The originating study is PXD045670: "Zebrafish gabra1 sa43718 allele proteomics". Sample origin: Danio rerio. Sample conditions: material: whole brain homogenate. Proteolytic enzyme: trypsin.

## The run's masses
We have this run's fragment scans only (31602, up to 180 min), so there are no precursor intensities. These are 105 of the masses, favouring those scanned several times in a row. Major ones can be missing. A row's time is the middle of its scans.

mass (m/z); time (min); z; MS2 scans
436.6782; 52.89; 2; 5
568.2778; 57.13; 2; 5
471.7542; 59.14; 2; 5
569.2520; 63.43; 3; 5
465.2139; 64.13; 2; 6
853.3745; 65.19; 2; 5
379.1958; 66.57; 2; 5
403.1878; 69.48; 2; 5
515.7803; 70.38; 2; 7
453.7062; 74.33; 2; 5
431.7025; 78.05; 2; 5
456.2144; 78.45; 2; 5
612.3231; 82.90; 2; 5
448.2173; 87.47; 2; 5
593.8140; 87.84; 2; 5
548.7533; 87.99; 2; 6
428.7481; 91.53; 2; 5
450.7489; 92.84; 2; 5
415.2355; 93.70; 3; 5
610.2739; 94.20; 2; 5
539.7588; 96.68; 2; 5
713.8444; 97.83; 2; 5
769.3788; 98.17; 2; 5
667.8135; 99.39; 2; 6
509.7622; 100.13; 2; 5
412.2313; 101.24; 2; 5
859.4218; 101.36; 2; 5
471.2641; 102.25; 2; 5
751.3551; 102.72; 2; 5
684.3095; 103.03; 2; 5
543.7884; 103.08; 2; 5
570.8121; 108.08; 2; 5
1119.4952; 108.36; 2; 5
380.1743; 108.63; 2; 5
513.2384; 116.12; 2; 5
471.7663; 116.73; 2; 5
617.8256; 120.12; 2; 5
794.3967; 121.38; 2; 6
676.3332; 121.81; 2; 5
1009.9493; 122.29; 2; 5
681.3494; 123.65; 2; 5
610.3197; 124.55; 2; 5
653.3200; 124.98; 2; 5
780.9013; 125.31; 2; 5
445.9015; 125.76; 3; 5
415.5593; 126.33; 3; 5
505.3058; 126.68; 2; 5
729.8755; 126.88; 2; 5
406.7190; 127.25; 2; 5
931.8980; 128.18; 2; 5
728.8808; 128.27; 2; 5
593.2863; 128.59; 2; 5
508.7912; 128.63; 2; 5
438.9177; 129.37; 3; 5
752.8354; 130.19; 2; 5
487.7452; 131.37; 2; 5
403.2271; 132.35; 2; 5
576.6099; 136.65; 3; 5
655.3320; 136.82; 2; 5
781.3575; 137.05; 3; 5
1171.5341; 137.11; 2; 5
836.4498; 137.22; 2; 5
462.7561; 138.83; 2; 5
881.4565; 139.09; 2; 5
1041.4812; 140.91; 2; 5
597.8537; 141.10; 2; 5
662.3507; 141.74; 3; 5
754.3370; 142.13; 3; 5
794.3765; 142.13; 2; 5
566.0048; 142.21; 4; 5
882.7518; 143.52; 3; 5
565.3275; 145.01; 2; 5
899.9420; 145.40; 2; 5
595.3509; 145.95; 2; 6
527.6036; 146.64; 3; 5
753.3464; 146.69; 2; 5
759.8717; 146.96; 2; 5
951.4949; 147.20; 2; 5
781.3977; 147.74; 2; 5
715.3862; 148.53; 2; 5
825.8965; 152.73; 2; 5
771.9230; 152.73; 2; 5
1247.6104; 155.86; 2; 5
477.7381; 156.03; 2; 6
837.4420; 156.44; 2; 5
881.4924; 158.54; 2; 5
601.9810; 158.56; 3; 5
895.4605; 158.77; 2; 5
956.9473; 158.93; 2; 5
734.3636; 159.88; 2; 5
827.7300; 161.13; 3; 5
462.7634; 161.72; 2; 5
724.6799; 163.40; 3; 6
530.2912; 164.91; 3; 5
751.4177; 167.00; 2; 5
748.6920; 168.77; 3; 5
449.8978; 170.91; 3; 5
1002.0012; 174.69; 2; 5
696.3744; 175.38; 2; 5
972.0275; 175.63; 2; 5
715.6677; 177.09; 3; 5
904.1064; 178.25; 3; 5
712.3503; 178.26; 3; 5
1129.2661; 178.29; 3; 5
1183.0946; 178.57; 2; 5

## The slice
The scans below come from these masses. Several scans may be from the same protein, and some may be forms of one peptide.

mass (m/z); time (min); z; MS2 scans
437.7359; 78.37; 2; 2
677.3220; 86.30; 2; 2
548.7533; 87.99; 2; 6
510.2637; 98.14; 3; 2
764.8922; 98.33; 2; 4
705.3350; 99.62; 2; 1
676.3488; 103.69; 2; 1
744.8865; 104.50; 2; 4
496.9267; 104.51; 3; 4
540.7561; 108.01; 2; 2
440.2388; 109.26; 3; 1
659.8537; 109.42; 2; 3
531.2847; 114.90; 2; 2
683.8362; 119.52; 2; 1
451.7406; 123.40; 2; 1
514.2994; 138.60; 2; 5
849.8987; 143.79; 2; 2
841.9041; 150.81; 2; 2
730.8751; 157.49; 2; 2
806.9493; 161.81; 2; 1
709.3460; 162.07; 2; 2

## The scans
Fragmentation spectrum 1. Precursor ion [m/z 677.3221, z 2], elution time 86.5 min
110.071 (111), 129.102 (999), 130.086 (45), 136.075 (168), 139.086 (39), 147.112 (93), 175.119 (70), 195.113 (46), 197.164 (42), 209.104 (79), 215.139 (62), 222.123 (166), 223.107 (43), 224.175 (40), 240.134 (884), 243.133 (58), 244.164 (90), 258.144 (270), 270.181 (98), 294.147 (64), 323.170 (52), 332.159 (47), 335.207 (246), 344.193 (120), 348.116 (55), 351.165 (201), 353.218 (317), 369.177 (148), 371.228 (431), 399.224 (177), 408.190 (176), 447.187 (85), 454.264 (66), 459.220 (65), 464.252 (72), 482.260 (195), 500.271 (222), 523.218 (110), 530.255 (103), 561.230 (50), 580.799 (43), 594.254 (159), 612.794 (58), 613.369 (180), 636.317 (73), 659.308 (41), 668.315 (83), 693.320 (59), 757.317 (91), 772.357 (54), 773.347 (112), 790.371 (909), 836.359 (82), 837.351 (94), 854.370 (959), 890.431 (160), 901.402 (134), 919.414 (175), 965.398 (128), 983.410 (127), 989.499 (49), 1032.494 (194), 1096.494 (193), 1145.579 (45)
ID: EKLEPYADNM(ox)K
Estimated confidence: 0.99
From: Apolipoprotein A-IV b, tandem duplicate 2 isoform X1 (apoa4b.2, A0AC58HH79)
Annotated peaks:
y1-H2O: 129.102
y1-NH3: 130.086
immonium Y: 136.075
y1: 147.112
int(LE-CO): 215.139
b2-H2O: 240.134
int(LE): 243.133
b2: 258.144
y2: 294.147
int(PYA): 332.159
y3-CH4SO: 344.193
b3-H2O: 353.218
b3: 371.228
y3: 408.190
int(PYAD): 447.187
y4-CH4SO: 459.220
b4-H2O: 482.260
b4: 500.271
y4: 523.218
y5-CH4SO: 530.255
int(PYADN): 561.230
y10-CH4SO^2+: 580.799
y5: 594.254
y10^2+: 612.794
p-H2O^2+: 668.315
y6-CH4SO: 693.320
y6: 757.317
y7-CH4SO: 790.371
y7-H2O: 836.359
y7-NH3: 837.351
y7: 854.370
y8-CH4SO: 919.414
y8-H2O: 965.398
y8: 983.410
y9-CH4SO: 1032.494
y9: 1096.494

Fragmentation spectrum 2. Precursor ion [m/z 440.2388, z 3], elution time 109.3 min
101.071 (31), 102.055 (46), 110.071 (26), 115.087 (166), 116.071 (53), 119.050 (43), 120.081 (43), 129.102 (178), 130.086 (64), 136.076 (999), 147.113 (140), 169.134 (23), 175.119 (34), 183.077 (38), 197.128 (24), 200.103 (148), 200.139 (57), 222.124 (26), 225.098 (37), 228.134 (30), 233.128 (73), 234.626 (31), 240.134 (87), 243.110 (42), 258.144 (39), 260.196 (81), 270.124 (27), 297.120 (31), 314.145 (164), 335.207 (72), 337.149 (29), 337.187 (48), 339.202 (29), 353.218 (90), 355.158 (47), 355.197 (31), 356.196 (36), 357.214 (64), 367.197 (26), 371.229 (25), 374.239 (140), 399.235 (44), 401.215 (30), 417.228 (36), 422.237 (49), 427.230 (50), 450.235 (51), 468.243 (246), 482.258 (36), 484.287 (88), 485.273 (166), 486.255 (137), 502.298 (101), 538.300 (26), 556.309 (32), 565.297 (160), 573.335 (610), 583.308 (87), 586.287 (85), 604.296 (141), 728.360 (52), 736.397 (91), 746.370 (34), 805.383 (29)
ID: EKLDPYAQNLK
Estimated confidence: 0.99
From: Apolipoprotein A-IV b, tandem duplicate 2 isoform X1 (apoa4b.2, A0AC58HH79)
Annotated peaks:
immonium Q: 101.071
a1: 102.055
y1-H2O: 129.102
y1-NH3: 130.086
immonium Y: 136.076
y1: 147.113
int(AQ): 200.103
int(NL-CO): 200.139
int(NL): 228.134
b4-H2O^2+: 234.626
b2-H2O: 240.134
int(QN): 243.110
b2: 258.144
y2: 260.196
int(AQN): 314.145
b3-H2O: 353.218
y3-NH3: 357.214
b3: 371.229
y3: 374.239
y7^2+: 417.228
int(AQNL): 427.230
b4-H2O: 468.243
y4-H2O: 484.287
y4-NH3: 485.273
b4: 486.255
y4: 502.298
y5-NH3: 556.309
b5-H2O: 565.297
y5: 573.335
b5: 583.308
b6-H2O: 728.360
y6: 736.397
b6: 746.370

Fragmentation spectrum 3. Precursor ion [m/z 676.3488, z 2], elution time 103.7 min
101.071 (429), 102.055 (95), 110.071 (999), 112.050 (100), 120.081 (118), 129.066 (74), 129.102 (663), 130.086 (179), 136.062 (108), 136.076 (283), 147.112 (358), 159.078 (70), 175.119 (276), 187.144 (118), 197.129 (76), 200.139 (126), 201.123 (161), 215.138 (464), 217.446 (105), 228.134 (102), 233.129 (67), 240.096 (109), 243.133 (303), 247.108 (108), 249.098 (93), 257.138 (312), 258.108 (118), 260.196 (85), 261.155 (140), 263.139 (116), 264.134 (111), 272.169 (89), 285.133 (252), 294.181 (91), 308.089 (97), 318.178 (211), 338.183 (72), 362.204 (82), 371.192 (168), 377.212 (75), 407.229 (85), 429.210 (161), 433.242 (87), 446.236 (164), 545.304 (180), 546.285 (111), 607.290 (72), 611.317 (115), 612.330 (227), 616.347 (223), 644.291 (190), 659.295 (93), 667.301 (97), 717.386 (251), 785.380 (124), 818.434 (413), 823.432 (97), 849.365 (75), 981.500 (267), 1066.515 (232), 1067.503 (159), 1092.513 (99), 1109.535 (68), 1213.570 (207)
ID: LEQYTTAVQGNK
Estimated confidence: 0.99
From: Caldesmon 1a isoform X1 (cald1a, A0AC58J5D2)
Annotated peaks:
immonium Q: 101.071
immonium E: 102.055
y1-H2O: 129.102
y1-NH3: 130.086
immonium Y: 136.076
y1: 147.112
a2: 215.138
b2: 243.133
y2: 261.155
y3: 318.178
b3: 371.192
y4-NH3: 429.210
y4: 446.236
y5: 545.304
y10-H2O^2+: 546.285
y6: 616.347
y7: 717.386
y8: 818.434
y9: 981.500

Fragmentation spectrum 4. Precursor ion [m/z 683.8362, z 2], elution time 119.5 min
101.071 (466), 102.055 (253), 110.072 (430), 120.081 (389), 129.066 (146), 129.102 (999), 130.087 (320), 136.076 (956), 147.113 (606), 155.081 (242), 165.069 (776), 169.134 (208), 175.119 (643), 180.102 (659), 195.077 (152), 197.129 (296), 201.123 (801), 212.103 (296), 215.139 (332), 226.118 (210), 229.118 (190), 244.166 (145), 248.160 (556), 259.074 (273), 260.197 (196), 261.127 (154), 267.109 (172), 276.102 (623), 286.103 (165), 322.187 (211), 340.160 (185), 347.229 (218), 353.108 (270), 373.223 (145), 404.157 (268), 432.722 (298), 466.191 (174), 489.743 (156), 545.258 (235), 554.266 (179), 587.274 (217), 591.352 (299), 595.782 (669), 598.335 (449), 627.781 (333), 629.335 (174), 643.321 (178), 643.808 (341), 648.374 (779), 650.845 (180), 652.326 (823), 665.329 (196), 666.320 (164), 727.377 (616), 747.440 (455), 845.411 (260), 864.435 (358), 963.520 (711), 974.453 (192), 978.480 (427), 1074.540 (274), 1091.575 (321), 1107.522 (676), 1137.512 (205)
ID: M(ox)QQSEVGPFVTK
Estimated confidence: 0.99
From: AU RNA-binding protein/enoyl-CoA hydratase (auh, F1RDX1)
Annotated peaks:
immonium Q: 101.071
immonium E: 102.055
immonium F: 120.081
y1-H2O: 129.102
y1-NH3: 130.087
y1: 147.113
b2-CH4SO: 212.103
y2: 248.160
b2-NH3: 259.074
b2: 276.102
b3-CH4SO: 340.160
y3: 347.229
b3: 404.157
y5: 591.352
y6: 648.374
y7: 747.440
y9: 963.520
y10-NH3: 1074.540
y10: 1091.575
Probably mixed in: LM(ox)ENHEYLFR [z=2] - y1 175.119, b2 261.127, y2 322.187, y4 598.335, y5 727.377, y6 864.435, y7 978.480, y8 1107.522

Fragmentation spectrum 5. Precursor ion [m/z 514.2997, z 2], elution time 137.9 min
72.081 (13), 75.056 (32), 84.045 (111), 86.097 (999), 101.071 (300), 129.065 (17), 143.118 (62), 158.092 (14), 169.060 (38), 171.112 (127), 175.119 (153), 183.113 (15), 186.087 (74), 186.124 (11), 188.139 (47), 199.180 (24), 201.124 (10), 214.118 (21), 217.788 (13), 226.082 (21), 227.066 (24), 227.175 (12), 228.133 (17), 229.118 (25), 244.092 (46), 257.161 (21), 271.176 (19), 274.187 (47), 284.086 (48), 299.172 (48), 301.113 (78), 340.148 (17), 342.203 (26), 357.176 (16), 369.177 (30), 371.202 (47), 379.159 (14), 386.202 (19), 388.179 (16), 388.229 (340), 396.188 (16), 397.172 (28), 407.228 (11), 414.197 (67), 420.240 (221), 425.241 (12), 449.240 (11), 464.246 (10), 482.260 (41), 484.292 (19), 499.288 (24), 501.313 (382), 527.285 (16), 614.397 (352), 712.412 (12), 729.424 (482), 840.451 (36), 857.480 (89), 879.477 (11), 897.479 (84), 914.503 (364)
ID: LGQDLINVR
Estimated confidence: 0.99
From: Apolipoprotein A-IV b, tandem duplicate 2 isoform X1 (apoa4b.2, A0AC58HH79)
Annotated peaks:
immonium V: 72.081
immonium Q-NH3: 84.045
immonium L/I: 86.097
immonium Q: 101.071
a2: 143.118
y1-NH3: 158.092
b2: 171.112
y1: 175.119
int(GQ): 186.087
int(NV-CO): 186.124
int(LI-CO): 199.180
int(DL-CO): 201.124
int(NV): 214.118
int(LI): 227.175
int(IN): 228.133
int(DL): 229.118
int(QD): 244.092
y2-NH3: 257.161
a3: 271.176
y2: 274.187
b3: 299.172
int(GQD): 301.113
int(DLI): 342.203
int(QDL): 357.176
y3-NH3: 371.202
a4: 386.202
y3: 388.229
b4-H2O: 396.188
b4-NH3: 397.172
b4: 414.197
y7-H2O^2+: 420.240
y8-NH3^2+: 449.240
a5: 499.288
y4: 501.313
b5: 527.285
y5: 614.397
y6: 729.424
y7-NH3: 840.451
y7: 857.480
y8-NH3: 897.479
y8: 914.503

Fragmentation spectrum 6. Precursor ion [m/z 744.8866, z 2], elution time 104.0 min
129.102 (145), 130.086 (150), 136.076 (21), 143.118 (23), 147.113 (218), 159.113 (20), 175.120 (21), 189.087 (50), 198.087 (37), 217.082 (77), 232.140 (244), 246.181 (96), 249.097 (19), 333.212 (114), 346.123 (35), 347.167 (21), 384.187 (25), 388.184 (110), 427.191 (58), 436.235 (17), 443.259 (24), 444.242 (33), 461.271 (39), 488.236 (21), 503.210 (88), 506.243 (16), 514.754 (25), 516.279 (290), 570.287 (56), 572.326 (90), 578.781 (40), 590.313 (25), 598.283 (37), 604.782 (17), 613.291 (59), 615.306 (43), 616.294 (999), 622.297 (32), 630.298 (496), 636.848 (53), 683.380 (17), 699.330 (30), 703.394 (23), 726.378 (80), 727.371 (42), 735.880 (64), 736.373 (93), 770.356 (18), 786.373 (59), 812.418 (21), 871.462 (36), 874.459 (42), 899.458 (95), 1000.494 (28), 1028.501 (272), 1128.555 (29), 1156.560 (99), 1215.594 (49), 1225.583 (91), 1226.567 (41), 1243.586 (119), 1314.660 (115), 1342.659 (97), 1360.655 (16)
ID: SEELRGNLEQSVK
Estimated confidence: 0.99
From: Apolipoprotein A-IV b, tandem duplicate 2 isoform X1 (apoa4b.2, A0AC58HH79)
Annotated peaks:
y1-H2O: 129.102
y1-NH3: 130.086
y1: 147.113
a2: 189.087
b2: 217.082
y2: 246.181
y3: 333.212
b3: 346.123
y4-H2O: 443.259
y4-NH3: 444.242
y4: 461.271
b9-NH3^2+: 506.243
b9^2+: 514.754
y10^2+: 572.326
b10^2+: 578.781
y5: 590.313
b5-NH3: 598.283
b11-H2O^2+: 613.291
b5: 615.306
b11^2+: 622.297
y11^2+: 636.848
y6: 703.394
p-H2O^2+: 735.880
p-NH3^2+: 736.373
b7: 786.373
a8: 871.462
y8: 874.459
b8: 899.458
b9: 1028.501
a10: 1128.555
b10: 1156.560
a11: 1215.594
b11-H2O: 1225.583
b11-NH3: 1226.567
b11: 1243.586
a12: 1314.660
b12: 1342.659

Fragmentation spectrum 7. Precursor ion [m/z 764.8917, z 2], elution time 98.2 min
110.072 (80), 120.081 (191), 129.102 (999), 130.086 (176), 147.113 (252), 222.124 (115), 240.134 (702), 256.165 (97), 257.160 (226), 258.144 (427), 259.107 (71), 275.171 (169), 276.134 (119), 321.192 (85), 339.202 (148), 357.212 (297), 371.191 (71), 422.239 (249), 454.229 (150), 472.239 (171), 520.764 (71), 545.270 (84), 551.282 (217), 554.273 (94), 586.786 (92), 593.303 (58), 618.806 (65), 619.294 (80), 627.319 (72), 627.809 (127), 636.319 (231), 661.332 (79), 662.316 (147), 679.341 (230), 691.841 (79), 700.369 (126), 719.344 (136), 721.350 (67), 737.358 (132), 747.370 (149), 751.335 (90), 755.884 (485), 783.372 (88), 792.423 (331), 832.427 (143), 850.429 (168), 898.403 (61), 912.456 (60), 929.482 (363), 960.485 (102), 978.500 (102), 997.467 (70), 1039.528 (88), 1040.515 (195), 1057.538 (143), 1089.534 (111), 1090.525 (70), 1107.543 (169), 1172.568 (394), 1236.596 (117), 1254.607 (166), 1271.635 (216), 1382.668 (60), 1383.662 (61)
ID: EKVDQHLQEFQK
Estimated confidence: 0.99
From: Apolipoprotein A-IV b, tandem duplicate 2 isoform X1 (apoa4b.2, A0AC58HH79)
Annotated peaks:
immonium H: 110.072
immonium F: 120.081
y1-H2O: 129.102
y1-NH3: 130.086
y1: 147.113
b2-H2O: 240.134
y2-H2O: 257.160
b2: 258.144
y2: 275.171
int(FQ): 276.134
b3-H2O: 339.202
b3: 357.212
int(LQE): 371.191
y3: 422.239
b4-H2O: 454.229
b4: 472.239
y8-NH3^2+: 520.764
b9-H2O^2+: 545.270
y4: 551.282
b9^2+: 554.273
y9^2+: 586.786
b10-H2O^2+: 618.806
b10-NH3^2+: 619.294
y10-H2O^2+: 627.319
b10^2+: 627.809
y10^2+: 636.319
y5-H2O: 661.332
y5-NH3: 662.316
y5: 679.341
b11^2+: 691.841
y11^2+: 700.369
b6-H2O: 719.344
b6: 737.358
p-H2O^2+: 755.884
y6: 792.423
b7-H2O: 832.427
y7-NH3: 912.456
y7: 929.482
b8-H2O: 960.485
b8: 978.500
y8-H2O: 1039.528
y8-NH3: 1040.515
y8: 1057.538
b9-H2O: 1089.534
b9-NH3: 1090.525
b9: 1107.543
y9: 1172.568
b10-H2O: 1236.596
b10: 1254.607
y10: 1271.635
b11: 1382.668
b11 iso1: 1383.662

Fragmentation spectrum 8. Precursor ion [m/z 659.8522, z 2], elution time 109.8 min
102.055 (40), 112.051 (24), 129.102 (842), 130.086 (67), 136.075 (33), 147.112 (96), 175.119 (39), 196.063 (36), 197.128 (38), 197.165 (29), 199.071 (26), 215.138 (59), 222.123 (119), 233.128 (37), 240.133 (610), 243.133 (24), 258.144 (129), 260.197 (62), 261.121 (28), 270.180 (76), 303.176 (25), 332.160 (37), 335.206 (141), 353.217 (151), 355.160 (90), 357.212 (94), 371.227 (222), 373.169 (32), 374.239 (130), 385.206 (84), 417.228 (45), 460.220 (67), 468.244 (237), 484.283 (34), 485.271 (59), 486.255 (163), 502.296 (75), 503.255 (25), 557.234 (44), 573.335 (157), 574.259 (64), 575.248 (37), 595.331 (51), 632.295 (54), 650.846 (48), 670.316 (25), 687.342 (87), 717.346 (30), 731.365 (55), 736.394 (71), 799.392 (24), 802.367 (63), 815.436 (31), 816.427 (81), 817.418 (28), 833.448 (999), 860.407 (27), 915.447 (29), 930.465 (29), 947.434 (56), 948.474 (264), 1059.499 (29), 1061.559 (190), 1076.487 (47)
The same neutral mass as scan 2, at another charge. Shared peaks include that scan's b4, y1, y2, y3, y4, y5, y6 and y7^2+.
ID: EKLDPYAQNLK
Estimated confidence: 0.99
From: Apolipoprotein A-IV b, tandem duplicate 2 isoform X1 (apoa4b.2, A0AC58HH79)
Annotated peaks:
a1: 102.055
y1-H2O: 129.102
y1-NH3: 130.086
immonium Y: 136.075
y1: 147.112
int(PY-CO): 233.128
b2-H2O: 240.133
b2: 258.144
y2: 260.197
int(PY): 261.121
int(PYA): 332.160
b3-H2O: 353.217
y3-NH3: 357.212
b3: 371.227
y3: 374.239
y7^2+: 417.228
int(PYAQ): 460.220
b4-H2O: 468.244
y4-H2O: 484.283
y4-NH3: 485.271
b4: 486.255
y4: 502.296
y5: 573.335
int(PYAQN): 574.259
y10^2+: 595.331
p-H2O^2+: 650.846
int(PYAQNL): 687.342
y6: 736.394
b7-H2O: 799.392
y7-NH3: 816.427
y7: 833.448
y8-H2O: 930.465
y8: 948.474
b9: 1059.499
y9: 1061.559

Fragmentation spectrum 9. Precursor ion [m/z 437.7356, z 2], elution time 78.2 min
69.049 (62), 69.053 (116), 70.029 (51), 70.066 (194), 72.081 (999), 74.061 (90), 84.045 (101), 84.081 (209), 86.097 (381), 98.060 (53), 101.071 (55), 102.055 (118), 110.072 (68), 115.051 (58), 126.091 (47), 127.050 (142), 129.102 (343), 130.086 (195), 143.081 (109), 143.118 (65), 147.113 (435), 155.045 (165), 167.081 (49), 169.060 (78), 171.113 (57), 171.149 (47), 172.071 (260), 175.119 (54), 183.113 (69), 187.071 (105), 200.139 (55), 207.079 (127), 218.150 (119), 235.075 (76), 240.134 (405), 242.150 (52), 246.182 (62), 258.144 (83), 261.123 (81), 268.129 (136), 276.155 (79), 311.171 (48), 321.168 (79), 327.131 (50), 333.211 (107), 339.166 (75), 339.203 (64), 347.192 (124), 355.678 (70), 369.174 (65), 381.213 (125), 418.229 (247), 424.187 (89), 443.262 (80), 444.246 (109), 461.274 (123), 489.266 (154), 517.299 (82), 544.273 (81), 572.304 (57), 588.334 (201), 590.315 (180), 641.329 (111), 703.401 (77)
Compared with scan 6, the neutral mass is about 614.30 Da lighter. Recurring here: that scan's y1, y2, y3, y4, y5 and y6. Shifted by that mass: that scan's b7 to 172.071 (b2 here).
ID: GNLEQSVK
Estimated confidence: 0.99
From: Apolipoprotein A-IV b, tandem duplicate 2 isoform X1 (apoa4b.2, A0AC58HH79)
Annotated peaks:
immonium V: 72.081
immonium E-H2O: 84.045
immonium K-NH3: 84.081
immonium L/I: 86.097
immonium Q: 101.071
immonium E: 102.055
y1-H2O: 129.102
y1-NH3: 130.086
y1: 147.113
b2-NH3: 155.045
b2: 172.071
y2: 246.182
b3-NH3: 268.129
y3: 333.211
y4-H2O: 443.262
y4-NH3: 444.246
y4: 461.274
y5-H2O: 572.304
y5: 590.315
y6: 703.401

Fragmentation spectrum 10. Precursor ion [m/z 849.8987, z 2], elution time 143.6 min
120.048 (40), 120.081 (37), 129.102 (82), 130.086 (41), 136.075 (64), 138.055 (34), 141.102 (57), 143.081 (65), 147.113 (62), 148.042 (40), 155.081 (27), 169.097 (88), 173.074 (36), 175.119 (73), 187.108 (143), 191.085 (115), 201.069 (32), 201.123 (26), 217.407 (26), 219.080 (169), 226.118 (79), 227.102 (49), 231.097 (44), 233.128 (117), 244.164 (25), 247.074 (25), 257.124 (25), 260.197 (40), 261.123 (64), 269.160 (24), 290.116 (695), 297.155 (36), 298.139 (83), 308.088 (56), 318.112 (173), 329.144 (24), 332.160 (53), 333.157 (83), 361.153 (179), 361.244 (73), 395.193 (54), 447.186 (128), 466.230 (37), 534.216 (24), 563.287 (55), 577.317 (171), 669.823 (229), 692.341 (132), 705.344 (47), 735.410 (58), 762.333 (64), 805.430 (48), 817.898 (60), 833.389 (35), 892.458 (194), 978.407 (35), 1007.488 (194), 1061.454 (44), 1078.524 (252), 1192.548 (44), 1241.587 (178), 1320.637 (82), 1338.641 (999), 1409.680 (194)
ID: AAM(ox)APYADSLDSETLK
Estimated confidence: 0.99
From: Apolipoprotein A-IV b, tandem duplicate 2 isoform X1 (apoa4b.2, A0AC58HH79)
Annotated peaks:
y1-H2O: 129.102
y1-NH3: 130.086
immonium Y: 136.075
int(AP-CO): 141.102
b2: 143.081
y1: 147.113
int(AP): 169.097
int(AM(ox)-CO): 191.085
int(SL): 201.123
int(AM(ox)): 219.080
b3-CH4SO: 226.118
int(ET): 231.097
int(PY-CO): 233.128
y2: 260.197
int(PY): 261.123
b3: 290.116
b4-CH4SO: 297.155
int(APY): 332.160
a4: 333.157
b4: 361.153
y3: 361.244
int(PYAD): 447.186
int(PYADS): 534.216
y5: 577.317
y12^2+: 669.823
y6: 692.341
y13^2+: 705.344
y7: 805.430
p-CH4SO^2+: 817.898
y8: 892.458
y9: 1007.488
y10: 1078.524
y11: 1241.587
y12-H2O: 1320.637
y12: 1338.641
y13: 1409.680

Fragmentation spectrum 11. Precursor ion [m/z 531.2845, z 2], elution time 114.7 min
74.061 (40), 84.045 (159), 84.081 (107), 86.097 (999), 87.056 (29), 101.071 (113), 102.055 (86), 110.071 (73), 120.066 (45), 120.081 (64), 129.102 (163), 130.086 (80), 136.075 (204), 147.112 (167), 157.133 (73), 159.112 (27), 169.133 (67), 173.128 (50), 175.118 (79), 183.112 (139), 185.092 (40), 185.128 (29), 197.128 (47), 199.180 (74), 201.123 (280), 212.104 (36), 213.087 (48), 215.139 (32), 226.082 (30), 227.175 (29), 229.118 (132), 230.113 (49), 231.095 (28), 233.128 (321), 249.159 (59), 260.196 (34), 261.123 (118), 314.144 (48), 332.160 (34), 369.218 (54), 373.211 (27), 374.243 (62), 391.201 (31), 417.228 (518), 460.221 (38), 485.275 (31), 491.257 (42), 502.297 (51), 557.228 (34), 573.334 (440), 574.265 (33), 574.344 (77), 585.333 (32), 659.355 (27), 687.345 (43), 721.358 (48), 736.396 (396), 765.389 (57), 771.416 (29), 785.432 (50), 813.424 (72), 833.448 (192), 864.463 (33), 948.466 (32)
Relative to scan 8, the neutral mass is about 257.14 Da lighter. Recurring here: scan 8's y1, y2, y4, y5, y6, y7 and y7^2+. Moved by the same mass: scan 8's b4 to 229.118 (b2 here).
ID: LDPYAQNLK
Estimated confidence: 0.99
From: Apolipoprotein A-IV b, tandem duplicate 2 isoform X1 (apoa4b.2, A0AC58HH79)
Annotated peaks:
immonium Q-NH3: 84.045
immonium K-NH3: 84.081
immonium L/I: 86.097
immonium N: 87.056
immonium Q: 101.071
y1-H2O: 129.102
y1-NH3: 130.086
immonium Y: 136.075
y1: 147.112
int(DP-CO): 185.092
a2: 201.123
int(DP): 213.087
b2: 229.118
int(PY-CO): 233.128
y2: 260.196
int(PY): 261.123
int(AQN): 314.144
int(PYA): 332.160
y7^2+: 417.228
y4-NH3: 485.275
y4: 502.297
y5: 573.334
int(PYAQNL): 687.345
y6: 736.396
y7: 833.448

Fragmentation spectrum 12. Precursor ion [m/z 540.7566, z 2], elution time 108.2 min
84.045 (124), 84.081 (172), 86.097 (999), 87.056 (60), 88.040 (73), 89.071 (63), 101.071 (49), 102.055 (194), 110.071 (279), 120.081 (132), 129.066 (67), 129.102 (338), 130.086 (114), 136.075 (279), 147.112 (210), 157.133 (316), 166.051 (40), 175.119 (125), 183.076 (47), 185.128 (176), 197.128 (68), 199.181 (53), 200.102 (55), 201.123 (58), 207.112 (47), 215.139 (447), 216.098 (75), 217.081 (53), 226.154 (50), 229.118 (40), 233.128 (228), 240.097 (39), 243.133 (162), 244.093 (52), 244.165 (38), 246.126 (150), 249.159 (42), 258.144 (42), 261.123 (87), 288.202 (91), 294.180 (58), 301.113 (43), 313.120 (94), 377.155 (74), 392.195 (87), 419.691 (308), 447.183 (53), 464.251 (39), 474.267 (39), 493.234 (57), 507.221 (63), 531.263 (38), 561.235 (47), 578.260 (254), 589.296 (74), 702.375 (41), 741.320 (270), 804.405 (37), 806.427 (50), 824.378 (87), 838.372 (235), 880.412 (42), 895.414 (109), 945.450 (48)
ID: LEPYADNMK
Estimated confidence: 0.99
From: Apolipoprotein A-IV b, tandem duplicate 2 isoform X1 (apoa4b.2, A0AC58HH79)
Annotated peaks:
immonium E-H2O: 84.045
immonium K-NH3: 84.081
immonium L/I: 86.097
immonium N: 87.056
immonium D: 88.040
immonium E: 102.055
y1-H2O: 129.102
y1-NH3: 130.086
immonium Y: 136.075
y1: 147.112
a2: 215.139
b2: 243.133
y2-NH3: 261.123
int(ADN): 301.113
y3: 392.195
y7^2+: 419.691
int(PYAD): 447.183
y4: 507.221
y5-NH3: 561.235
y5: 578.260
y6: 741.320
y7: 838.372

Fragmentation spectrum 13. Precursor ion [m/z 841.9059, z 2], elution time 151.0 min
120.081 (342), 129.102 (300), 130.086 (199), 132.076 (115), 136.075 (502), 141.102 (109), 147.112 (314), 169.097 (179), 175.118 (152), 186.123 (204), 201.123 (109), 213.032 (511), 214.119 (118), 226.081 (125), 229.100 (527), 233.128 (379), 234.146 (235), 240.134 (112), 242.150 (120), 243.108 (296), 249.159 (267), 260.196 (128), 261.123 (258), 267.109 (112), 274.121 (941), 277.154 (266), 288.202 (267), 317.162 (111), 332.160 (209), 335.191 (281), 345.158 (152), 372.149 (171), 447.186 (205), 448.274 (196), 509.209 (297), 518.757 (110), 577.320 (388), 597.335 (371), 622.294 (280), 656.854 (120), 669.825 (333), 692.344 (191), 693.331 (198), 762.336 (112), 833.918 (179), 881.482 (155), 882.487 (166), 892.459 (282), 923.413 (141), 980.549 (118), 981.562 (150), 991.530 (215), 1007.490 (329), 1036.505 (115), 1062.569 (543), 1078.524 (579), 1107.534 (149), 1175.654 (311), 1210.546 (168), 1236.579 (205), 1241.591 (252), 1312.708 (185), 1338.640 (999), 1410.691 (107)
Relative to scan 10, the neutral mass is about 15.99 Da lighter. Recurring here: scan 10's y5, y6, y8, y9, y10, y11, y12 and y12^2+. Shifted by that mass: scan 10's b4 to 345.158.
ID: AAMAPYADSLDSETLK
Estimated confidence: 0.90
From: Apolipoprotein A-IV b, tandem duplicate 2 isoform X1 (apoa4b.2, A0AC58HH79)
Annotated peaks:
y1-H2O: 129.102
y1-NH3: 130.086
immonium Y: 136.075
y1: 147.112
y2: 260.196
b3: 274.121
a4: 317.162
int(APY): 332.160
b4: 345.158
int(PYAD): 447.186
y5: 577.320
y12^2+: 669.825
y6: 692.344
y8: 892.459
y9: 1007.490
y10: 1078.524
y11: 1241.591
y12: 1338.640
Probably mixed in: NQEHLATELAELTSK [z=2] - y2 234.146, b2 243.108, y3 335.191, b3 372.149, y4 448.274, b4 509.209, b5 622.294, b6 693.331, b8 923.413, y9 991.530, b9 1036.505, y10 1062.569, b10 1107.534, y11 1175.654, b11 1236.579, y12 1312.708

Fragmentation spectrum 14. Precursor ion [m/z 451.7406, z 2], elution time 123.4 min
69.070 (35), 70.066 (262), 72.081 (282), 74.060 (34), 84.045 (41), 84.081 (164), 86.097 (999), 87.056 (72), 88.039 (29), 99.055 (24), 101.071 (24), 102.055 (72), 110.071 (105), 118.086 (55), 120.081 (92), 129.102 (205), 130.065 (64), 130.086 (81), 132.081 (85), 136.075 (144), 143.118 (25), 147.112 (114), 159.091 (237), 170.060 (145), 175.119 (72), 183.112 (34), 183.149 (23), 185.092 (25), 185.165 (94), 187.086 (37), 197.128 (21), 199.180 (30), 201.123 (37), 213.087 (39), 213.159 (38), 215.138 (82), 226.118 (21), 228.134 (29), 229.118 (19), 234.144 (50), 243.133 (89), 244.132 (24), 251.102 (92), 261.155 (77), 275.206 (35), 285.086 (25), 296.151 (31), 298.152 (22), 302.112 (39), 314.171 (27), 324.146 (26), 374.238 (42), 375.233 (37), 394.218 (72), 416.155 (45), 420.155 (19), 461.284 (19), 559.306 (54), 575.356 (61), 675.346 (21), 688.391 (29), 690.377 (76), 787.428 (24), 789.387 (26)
ID: INDWLNK
Estimated confidence: 0.99
From: Caldesmon 1a isoform X1 (cald1a, A0AC58J5D2)
Annotated peaks:
immonium K-NH3: 84.081
immonium L/I: 86.097
immonium N: 87.056
immonium D: 88.039
y1-H2O: 129.102
y1-NH3: 130.086
y1: 147.112
immonium W: 159.091
b2: 228.134
y2-NH3: 244.132
y2: 261.155
y3: 374.238
int(NDW): 416.155
y5: 675.346
y6: 789.387

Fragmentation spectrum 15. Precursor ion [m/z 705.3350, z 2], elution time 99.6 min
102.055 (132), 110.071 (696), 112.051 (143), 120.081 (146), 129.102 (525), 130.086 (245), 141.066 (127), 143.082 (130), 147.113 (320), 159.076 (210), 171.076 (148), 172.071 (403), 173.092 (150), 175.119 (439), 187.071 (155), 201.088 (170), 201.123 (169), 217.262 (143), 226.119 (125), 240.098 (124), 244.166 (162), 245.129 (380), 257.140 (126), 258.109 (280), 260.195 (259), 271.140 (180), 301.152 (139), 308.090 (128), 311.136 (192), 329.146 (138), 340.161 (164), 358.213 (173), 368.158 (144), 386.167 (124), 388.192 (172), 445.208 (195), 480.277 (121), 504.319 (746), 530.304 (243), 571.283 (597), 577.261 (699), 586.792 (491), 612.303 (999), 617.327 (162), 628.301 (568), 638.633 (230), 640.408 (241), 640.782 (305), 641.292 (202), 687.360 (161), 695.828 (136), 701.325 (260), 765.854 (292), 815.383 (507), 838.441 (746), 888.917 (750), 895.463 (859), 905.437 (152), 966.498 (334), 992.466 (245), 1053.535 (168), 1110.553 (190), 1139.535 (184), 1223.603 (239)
ID: GNVFSSGGSPASTNK
Estimated confidence: 0.90
From: Caldesmon 1a isoform X1 (cald1a, A0AC58J5D2)
Annotated peaks:
immonium F: 120.081
y1-H2O: 129.102
y1-NH3: 130.086
y1: 147.113
b2: 172.071
b3: 271.140
y6: 617.327
y10: 905.437
y11: 992.466
y12: 1139.535

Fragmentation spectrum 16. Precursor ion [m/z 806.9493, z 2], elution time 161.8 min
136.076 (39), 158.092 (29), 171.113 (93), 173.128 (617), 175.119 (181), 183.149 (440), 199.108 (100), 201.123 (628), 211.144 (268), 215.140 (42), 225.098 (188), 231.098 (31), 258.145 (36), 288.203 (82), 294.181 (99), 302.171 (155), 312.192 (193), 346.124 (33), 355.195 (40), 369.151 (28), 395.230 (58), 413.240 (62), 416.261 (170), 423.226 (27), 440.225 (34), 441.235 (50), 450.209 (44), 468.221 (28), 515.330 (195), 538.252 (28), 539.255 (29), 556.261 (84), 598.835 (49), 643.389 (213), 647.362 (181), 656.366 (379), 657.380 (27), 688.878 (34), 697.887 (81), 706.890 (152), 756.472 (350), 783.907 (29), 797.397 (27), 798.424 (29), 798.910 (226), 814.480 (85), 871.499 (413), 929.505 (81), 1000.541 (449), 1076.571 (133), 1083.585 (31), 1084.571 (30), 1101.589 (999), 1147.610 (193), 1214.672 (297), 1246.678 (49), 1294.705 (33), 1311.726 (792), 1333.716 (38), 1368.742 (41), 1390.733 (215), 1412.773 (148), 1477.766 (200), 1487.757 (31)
ID: TVTPLTEDLQVQIR
Estimated confidence: 0.99
From: Apolipoprotein A-IV b, tandem duplicate 2 isoform X1 (apoa4b.2, A0AC58HH79)
Annotated peaks:
y1-NH3: 158.092
int(TP-CO): 171.113
a2: 173.128
y1: 175.119
int(PL-CO): 183.149
int(TP): 199.108
b2: 201.123
int(PL): 211.144
int(LT): 215.140
int(TE): 231.098
y2: 288.203
int(TPL-H2O): 294.181
b3: 302.171
int(TPL): 312.192
int(TED): 346.124
int(TPLT): 413.240
y3: 416.261
int(PLTE): 441.235
y4: 515.330
int(PLTED): 556.261
y10-H2O^2+: 598.835
y5: 643.389
y11-H2O^2+: 647.362
y11^2+: 656.366
y12-H2O^2+: 697.887
y12^2+: 706.890
y6: 756.472
y7: 871.499
y8: 1000.541
y9-H2O: 1083.585
y9-NH3: 1084.571
y9: 1101.589
y10: 1214.672
y11-NH3: 1294.705
y11: 1311.726
y12: 1412.773
Probably mixed in: HSGSVAFDEIVNIAR [z=2] - b2 225.098, b4 369.151, b5 468.221, b6 539.255, y7 814.480, y8 929.505, y9 1076.571, y10 1147.610, y11 1246.678, y12 1333.716, y13 1390.733, y14 1477.766

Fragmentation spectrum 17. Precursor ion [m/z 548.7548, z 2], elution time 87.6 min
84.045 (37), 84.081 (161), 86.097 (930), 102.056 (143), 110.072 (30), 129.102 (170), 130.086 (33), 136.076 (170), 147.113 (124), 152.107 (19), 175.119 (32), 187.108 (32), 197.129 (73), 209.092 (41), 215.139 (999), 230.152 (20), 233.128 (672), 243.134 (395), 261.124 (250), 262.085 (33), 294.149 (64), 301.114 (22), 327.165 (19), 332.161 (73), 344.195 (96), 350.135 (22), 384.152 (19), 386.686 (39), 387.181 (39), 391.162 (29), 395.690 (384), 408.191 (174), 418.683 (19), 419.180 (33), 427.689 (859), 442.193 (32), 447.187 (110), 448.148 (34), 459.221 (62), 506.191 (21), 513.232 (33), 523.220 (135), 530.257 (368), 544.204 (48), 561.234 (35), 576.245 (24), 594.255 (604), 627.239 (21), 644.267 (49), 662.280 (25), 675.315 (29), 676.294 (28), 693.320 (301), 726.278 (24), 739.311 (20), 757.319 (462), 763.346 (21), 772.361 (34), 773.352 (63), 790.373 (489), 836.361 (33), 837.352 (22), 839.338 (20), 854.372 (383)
Compared with scan 12, this peptide measures about 16.00 Da heavier. Recurring here: scan 12's b2 and y1. Moved by the same mass: scan 12's y3 to 408.191, y4 to 523.220, y5 to 594.255, y6 to 757.319, y7 to 854.372.
ID: LEPYADNM(ox)K
Estimated confidence: 0.99
From: Apolipoprotein A-IV b, tandem duplicate 2 isoform X1 (apoa4b.2, A0AC58HH79)
Annotated peaks:
immonium E-H2O: 84.045
immonium K-NH3: 84.081
immonium L/I: 86.097
immonium E: 102.056
y1-H2O: 129.102
y1-NH3: 130.086
immonium Y: 136.076
y1: 147.113
a2: 215.139
y2-CH4SO: 230.152
int(PY-CO): 233.128
b2: 243.134
int(PY): 261.124
int(NM(ox)): 262.085
y2: 294.149
int(ADN): 301.114
int(PYA): 332.161
y3-CH4SO: 344.195
int(YAD): 350.135
y3-NH3: 391.162
y7-CH4SO^2+: 395.690
y3: 408.191
y7-H2O^2+: 418.683
y7-NH3^2+: 419.180
y7^2+: 427.689
int(PYAD): 447.187
int(ADNM(ox)): 448.148
y4-CH4SO: 459.221
y4-NH3: 506.191
y4: 523.220
y5-CH4SO: 530.257
int(PYADN): 561.234
y5-H2O: 576.245
y5: 594.255
y6-CH4SO: 693.320
y6-H2O: 739.311
y6: 757.319
y7-CH4SO: 790.373
y7-H2O: 836.361
y7-NH3: 837.352
y7: 854.372

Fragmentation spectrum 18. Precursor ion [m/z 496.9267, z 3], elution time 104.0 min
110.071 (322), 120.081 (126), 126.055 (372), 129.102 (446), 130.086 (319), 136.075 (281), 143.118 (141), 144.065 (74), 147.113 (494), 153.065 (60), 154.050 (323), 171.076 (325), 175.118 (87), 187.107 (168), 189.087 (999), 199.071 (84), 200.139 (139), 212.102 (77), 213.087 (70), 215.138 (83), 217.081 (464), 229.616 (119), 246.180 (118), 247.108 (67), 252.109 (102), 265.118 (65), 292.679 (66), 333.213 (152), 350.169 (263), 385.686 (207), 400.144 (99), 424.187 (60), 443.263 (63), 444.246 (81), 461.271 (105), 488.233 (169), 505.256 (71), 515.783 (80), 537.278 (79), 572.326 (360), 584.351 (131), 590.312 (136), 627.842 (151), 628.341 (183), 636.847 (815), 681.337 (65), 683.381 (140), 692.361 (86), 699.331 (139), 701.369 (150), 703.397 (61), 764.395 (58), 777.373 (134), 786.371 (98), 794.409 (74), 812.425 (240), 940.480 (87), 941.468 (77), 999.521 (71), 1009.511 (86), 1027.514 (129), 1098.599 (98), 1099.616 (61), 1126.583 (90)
The same neutral mass as scan 6, at another charge and at about the same time. The peaks in common include that scan's y1, y2, y3, y4, y5, y6, y10^2+ and y11^2+.
ID: SEELRGNLEQSVK
Estimated confidence: 0.99
From: Apolipoprotein A-IV b, tandem duplicate 2 isoform X1 (apoa4b.2, A0AC58HH79)
Annotated peaks:
y1-H2O: 129.102
y1-NH3: 130.086
y1: 147.113
int(SV): 187.107
a2: 189.087
b2-H2O: 199.071
b2: 217.081
y2: 246.180
y3: 333.213
y4-H2O: 443.263
y4-NH3: 444.246
y4: 461.271
y9^2+: 515.783
y10^2+: 572.326
y5: 590.312
y11-H2O^2+: 627.842
y11-H2O^2+ iso1: 628.341
y11^2+: 636.847
y12-H2O^2+: 692.361
y12^2+: 701.369
y6: 703.397
b7: 786.371

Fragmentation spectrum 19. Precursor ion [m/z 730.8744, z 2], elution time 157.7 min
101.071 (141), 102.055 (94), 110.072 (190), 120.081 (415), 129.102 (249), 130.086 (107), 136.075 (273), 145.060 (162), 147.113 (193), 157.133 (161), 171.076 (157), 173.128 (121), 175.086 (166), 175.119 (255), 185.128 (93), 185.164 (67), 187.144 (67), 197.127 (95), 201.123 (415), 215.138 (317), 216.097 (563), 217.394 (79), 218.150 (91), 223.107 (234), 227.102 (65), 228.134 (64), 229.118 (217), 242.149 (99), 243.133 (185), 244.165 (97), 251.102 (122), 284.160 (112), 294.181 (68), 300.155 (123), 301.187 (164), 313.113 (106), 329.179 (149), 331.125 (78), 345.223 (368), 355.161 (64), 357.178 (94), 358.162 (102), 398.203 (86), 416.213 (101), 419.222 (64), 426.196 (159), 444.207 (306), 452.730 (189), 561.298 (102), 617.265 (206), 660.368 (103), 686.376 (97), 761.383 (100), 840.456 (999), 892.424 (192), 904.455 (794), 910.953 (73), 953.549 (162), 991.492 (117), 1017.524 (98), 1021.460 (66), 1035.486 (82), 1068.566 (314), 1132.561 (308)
ID: SGAIDLPM(ox)VTDGIR
Estimated confidence: 0.99
From: Caldesmon 1a isoform X1 (cald1a, A0AC58J5D2)
Annotated peaks:
b2: 145.060
y1: 175.119
b3: 216.097
int(GAI): 242.149
int(AID): 300.155
a4: 301.187
b4: 329.179
y3: 345.223
int(GAID): 357.178
a5: 416.213
b5-H2O: 426.196
b5: 444.207
y8^2+: 452.730
y5: 561.298
y6: 660.368
y8-CH4SO: 840.456
y8: 904.455
y10-CH4SO: 1068.566
y10: 1132.561

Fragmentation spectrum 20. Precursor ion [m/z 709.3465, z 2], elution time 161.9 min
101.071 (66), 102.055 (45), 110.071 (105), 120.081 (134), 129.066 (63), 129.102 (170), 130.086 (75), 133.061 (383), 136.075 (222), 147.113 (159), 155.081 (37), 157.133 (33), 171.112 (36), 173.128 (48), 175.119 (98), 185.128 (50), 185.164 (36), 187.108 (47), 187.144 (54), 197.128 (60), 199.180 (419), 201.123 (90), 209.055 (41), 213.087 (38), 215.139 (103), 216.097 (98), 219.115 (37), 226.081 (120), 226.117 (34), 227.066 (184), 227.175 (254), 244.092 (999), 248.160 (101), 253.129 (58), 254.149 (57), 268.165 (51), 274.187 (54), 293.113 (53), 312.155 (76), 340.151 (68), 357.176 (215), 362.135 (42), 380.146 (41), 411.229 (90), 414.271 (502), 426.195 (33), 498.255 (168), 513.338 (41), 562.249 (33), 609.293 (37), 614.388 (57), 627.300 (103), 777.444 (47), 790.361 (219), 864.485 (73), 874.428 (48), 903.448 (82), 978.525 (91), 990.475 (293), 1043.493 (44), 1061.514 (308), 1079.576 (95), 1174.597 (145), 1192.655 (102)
ID: DQLASLYESYTK
Estimated confidence: 0.99
From: Apolipoprotein A-IV b, tandem duplicate 2 isoform X1 (apoa4b.2, A0AC58HH79)
Annotated peaks:
immonium Q: 101.071
immonium E: 102.055
y1-H2O: 129.102
y1-NH3: 130.086
immonium Y: 136.075
y1: 147.113
int(LA-CO): 157.133
int(SL-CO): 173.128
int(LA): 185.128
int(SL): 201.123
a2: 216.097
b2-H2O: 226.081
b2-NH3: 227.066
b2: 244.092
y2: 248.160
int(YE): 293.113
b3-NH3: 340.151
b3: 357.176
int(YES-H2O): 362.135
int(YES): 380.146
y4: 498.255
y5-H2O: 609.293
y5: 627.300
y6: 790.361
y7: 903.448
y8: 990.475
y9: 1061.514
y10: 1174.597
Probably mixed in: LILTNSYTVPGLK [z=2] - b2 227.175, y4 414.271, y5 513.338, y6 614.388, y7 777.444, y8 864.485, y9 978.525, y10 1079.576, y11 1192.655

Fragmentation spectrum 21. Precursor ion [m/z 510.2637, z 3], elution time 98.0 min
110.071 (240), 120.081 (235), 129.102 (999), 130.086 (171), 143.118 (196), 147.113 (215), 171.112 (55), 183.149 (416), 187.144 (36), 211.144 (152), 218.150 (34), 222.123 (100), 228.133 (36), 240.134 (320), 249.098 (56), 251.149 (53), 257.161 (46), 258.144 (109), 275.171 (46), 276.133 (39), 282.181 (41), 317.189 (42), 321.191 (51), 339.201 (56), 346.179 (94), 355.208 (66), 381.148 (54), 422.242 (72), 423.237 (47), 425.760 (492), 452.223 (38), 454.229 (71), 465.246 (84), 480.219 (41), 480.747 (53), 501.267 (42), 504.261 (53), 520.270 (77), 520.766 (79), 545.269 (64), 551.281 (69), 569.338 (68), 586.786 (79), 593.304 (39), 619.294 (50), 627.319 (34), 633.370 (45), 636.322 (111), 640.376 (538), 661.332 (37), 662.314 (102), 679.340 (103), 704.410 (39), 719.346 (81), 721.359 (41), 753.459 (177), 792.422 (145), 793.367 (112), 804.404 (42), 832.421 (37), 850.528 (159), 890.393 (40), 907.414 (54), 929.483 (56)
The same neutral mass as scan 7, in a different charge state and at about the same time. Shared peaks include that scan's y2, y3, y4, y5, y6, y7, y9^2+ and y10^2+.
ID: EKVDQHLQEFQK
Estimated confidence: 0.99
From: Apolipoprotein A-IV b, tandem duplicate 2 isoform X1 (apoa4b.2, A0AC58HH79)
Annotated peaks:
immonium H: 110.071
immonium F: 120.081
y1-H2O: 129.102
y1-NH3: 130.086
y1: 147.113
b2-H2O: 240.134
y2-H2O: 257.161
b2: 258.144
y2: 275.171
b3-H2O: 339.201
int(DQH): 381.148
y3: 422.242
b4-H2O: 454.229
y7^2+: 465.246
int(VDQH): 480.219
b8-H2O^2+: 480.747
p-H2O^3+: 504.261
y8-H2O^2+: 520.270
y8-NH3^2+: 520.766
b9-H2O^2+: 545.269
y4: 551.281
y9^2+: 586.786
b10-NH3^2+: 619.294
y10-H2O^2+: 627.319
y10^2+: 636.322
y5-H2O: 661.332
y5-NH3: 662.314
y5: 679.340
b6-H2O: 719.346
y6: 792.422
y7: 929.483
Probably mixed in: AVPIATLHAK [z=2] - b2 171.112, y2 218.150, y3 355.208, y5 569.338, y6 640.376, y7 753.459

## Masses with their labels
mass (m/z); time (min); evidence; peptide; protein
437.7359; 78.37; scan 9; GNLEQSVK; apoa4b.2
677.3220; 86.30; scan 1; EKLEPYADNM(ox)K; apoa4b.2
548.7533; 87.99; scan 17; LEPYADNM(ox)K; apoa4b.2
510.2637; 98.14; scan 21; EKVDQHLQEFQK; apoa4b.2
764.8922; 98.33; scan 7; EKVDQHLQEFQK; apoa4b.2
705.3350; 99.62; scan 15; GNVFSSGGSPASTNK; cald1a
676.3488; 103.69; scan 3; LEQYTTAVQGNK; cald1a
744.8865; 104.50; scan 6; SEELRGNLEQSVK; apoa4b.2
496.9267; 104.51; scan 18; SEELRGNLEQSVK; apoa4b.2
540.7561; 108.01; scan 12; LEPYADNMK; apoa4b.2
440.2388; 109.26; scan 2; EKLDPYAQNLK; apoa4b.2
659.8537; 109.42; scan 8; EKLDPYAQNLK; apoa4b.2
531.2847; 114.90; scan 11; LDPYAQNLK; apoa4b.2
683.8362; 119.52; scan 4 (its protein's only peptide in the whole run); M(ox)QQSEVGPFVTK; auh (rests on one peptide)
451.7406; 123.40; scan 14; INDWLNK; cald1a
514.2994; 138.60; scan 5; LGQDLINVR; apoa4b.2
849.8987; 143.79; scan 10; AAM(ox)APYADSLDSETLK; apoa4b.2
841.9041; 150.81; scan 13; AAMAPYADSLDSETLK; apoa4b.2
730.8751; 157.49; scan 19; SGAIDLPM(ox)VTDGIR; cald1a
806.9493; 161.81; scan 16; TVTPLTEDLQVQIR; apoa4b.2
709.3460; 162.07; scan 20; DQLASLYESYTK; apoa4b.2

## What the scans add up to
- Scans 1, 2, 5, 6, 7, 8, 9, 10, 11, 12, 13, 16, 17, 18, 20 and 21: 11 peptides of Apolipoprotein A-IV b, tandem duplicate 2 isoform X1 (apoa4b.2, A0AC58HH79). These scans cover residues 166-185, 197-212, 219-231, 246-271 and 290-312 of its 314 residues.
- Scans 3, 14, 15 and 19: 4 peptides of Caldesmon 1a isoform X1 (cald1a, A0AC58J5D2). These scans cover residues 483-494, 501-514, 523-537 and 550-556 of its 608 residues.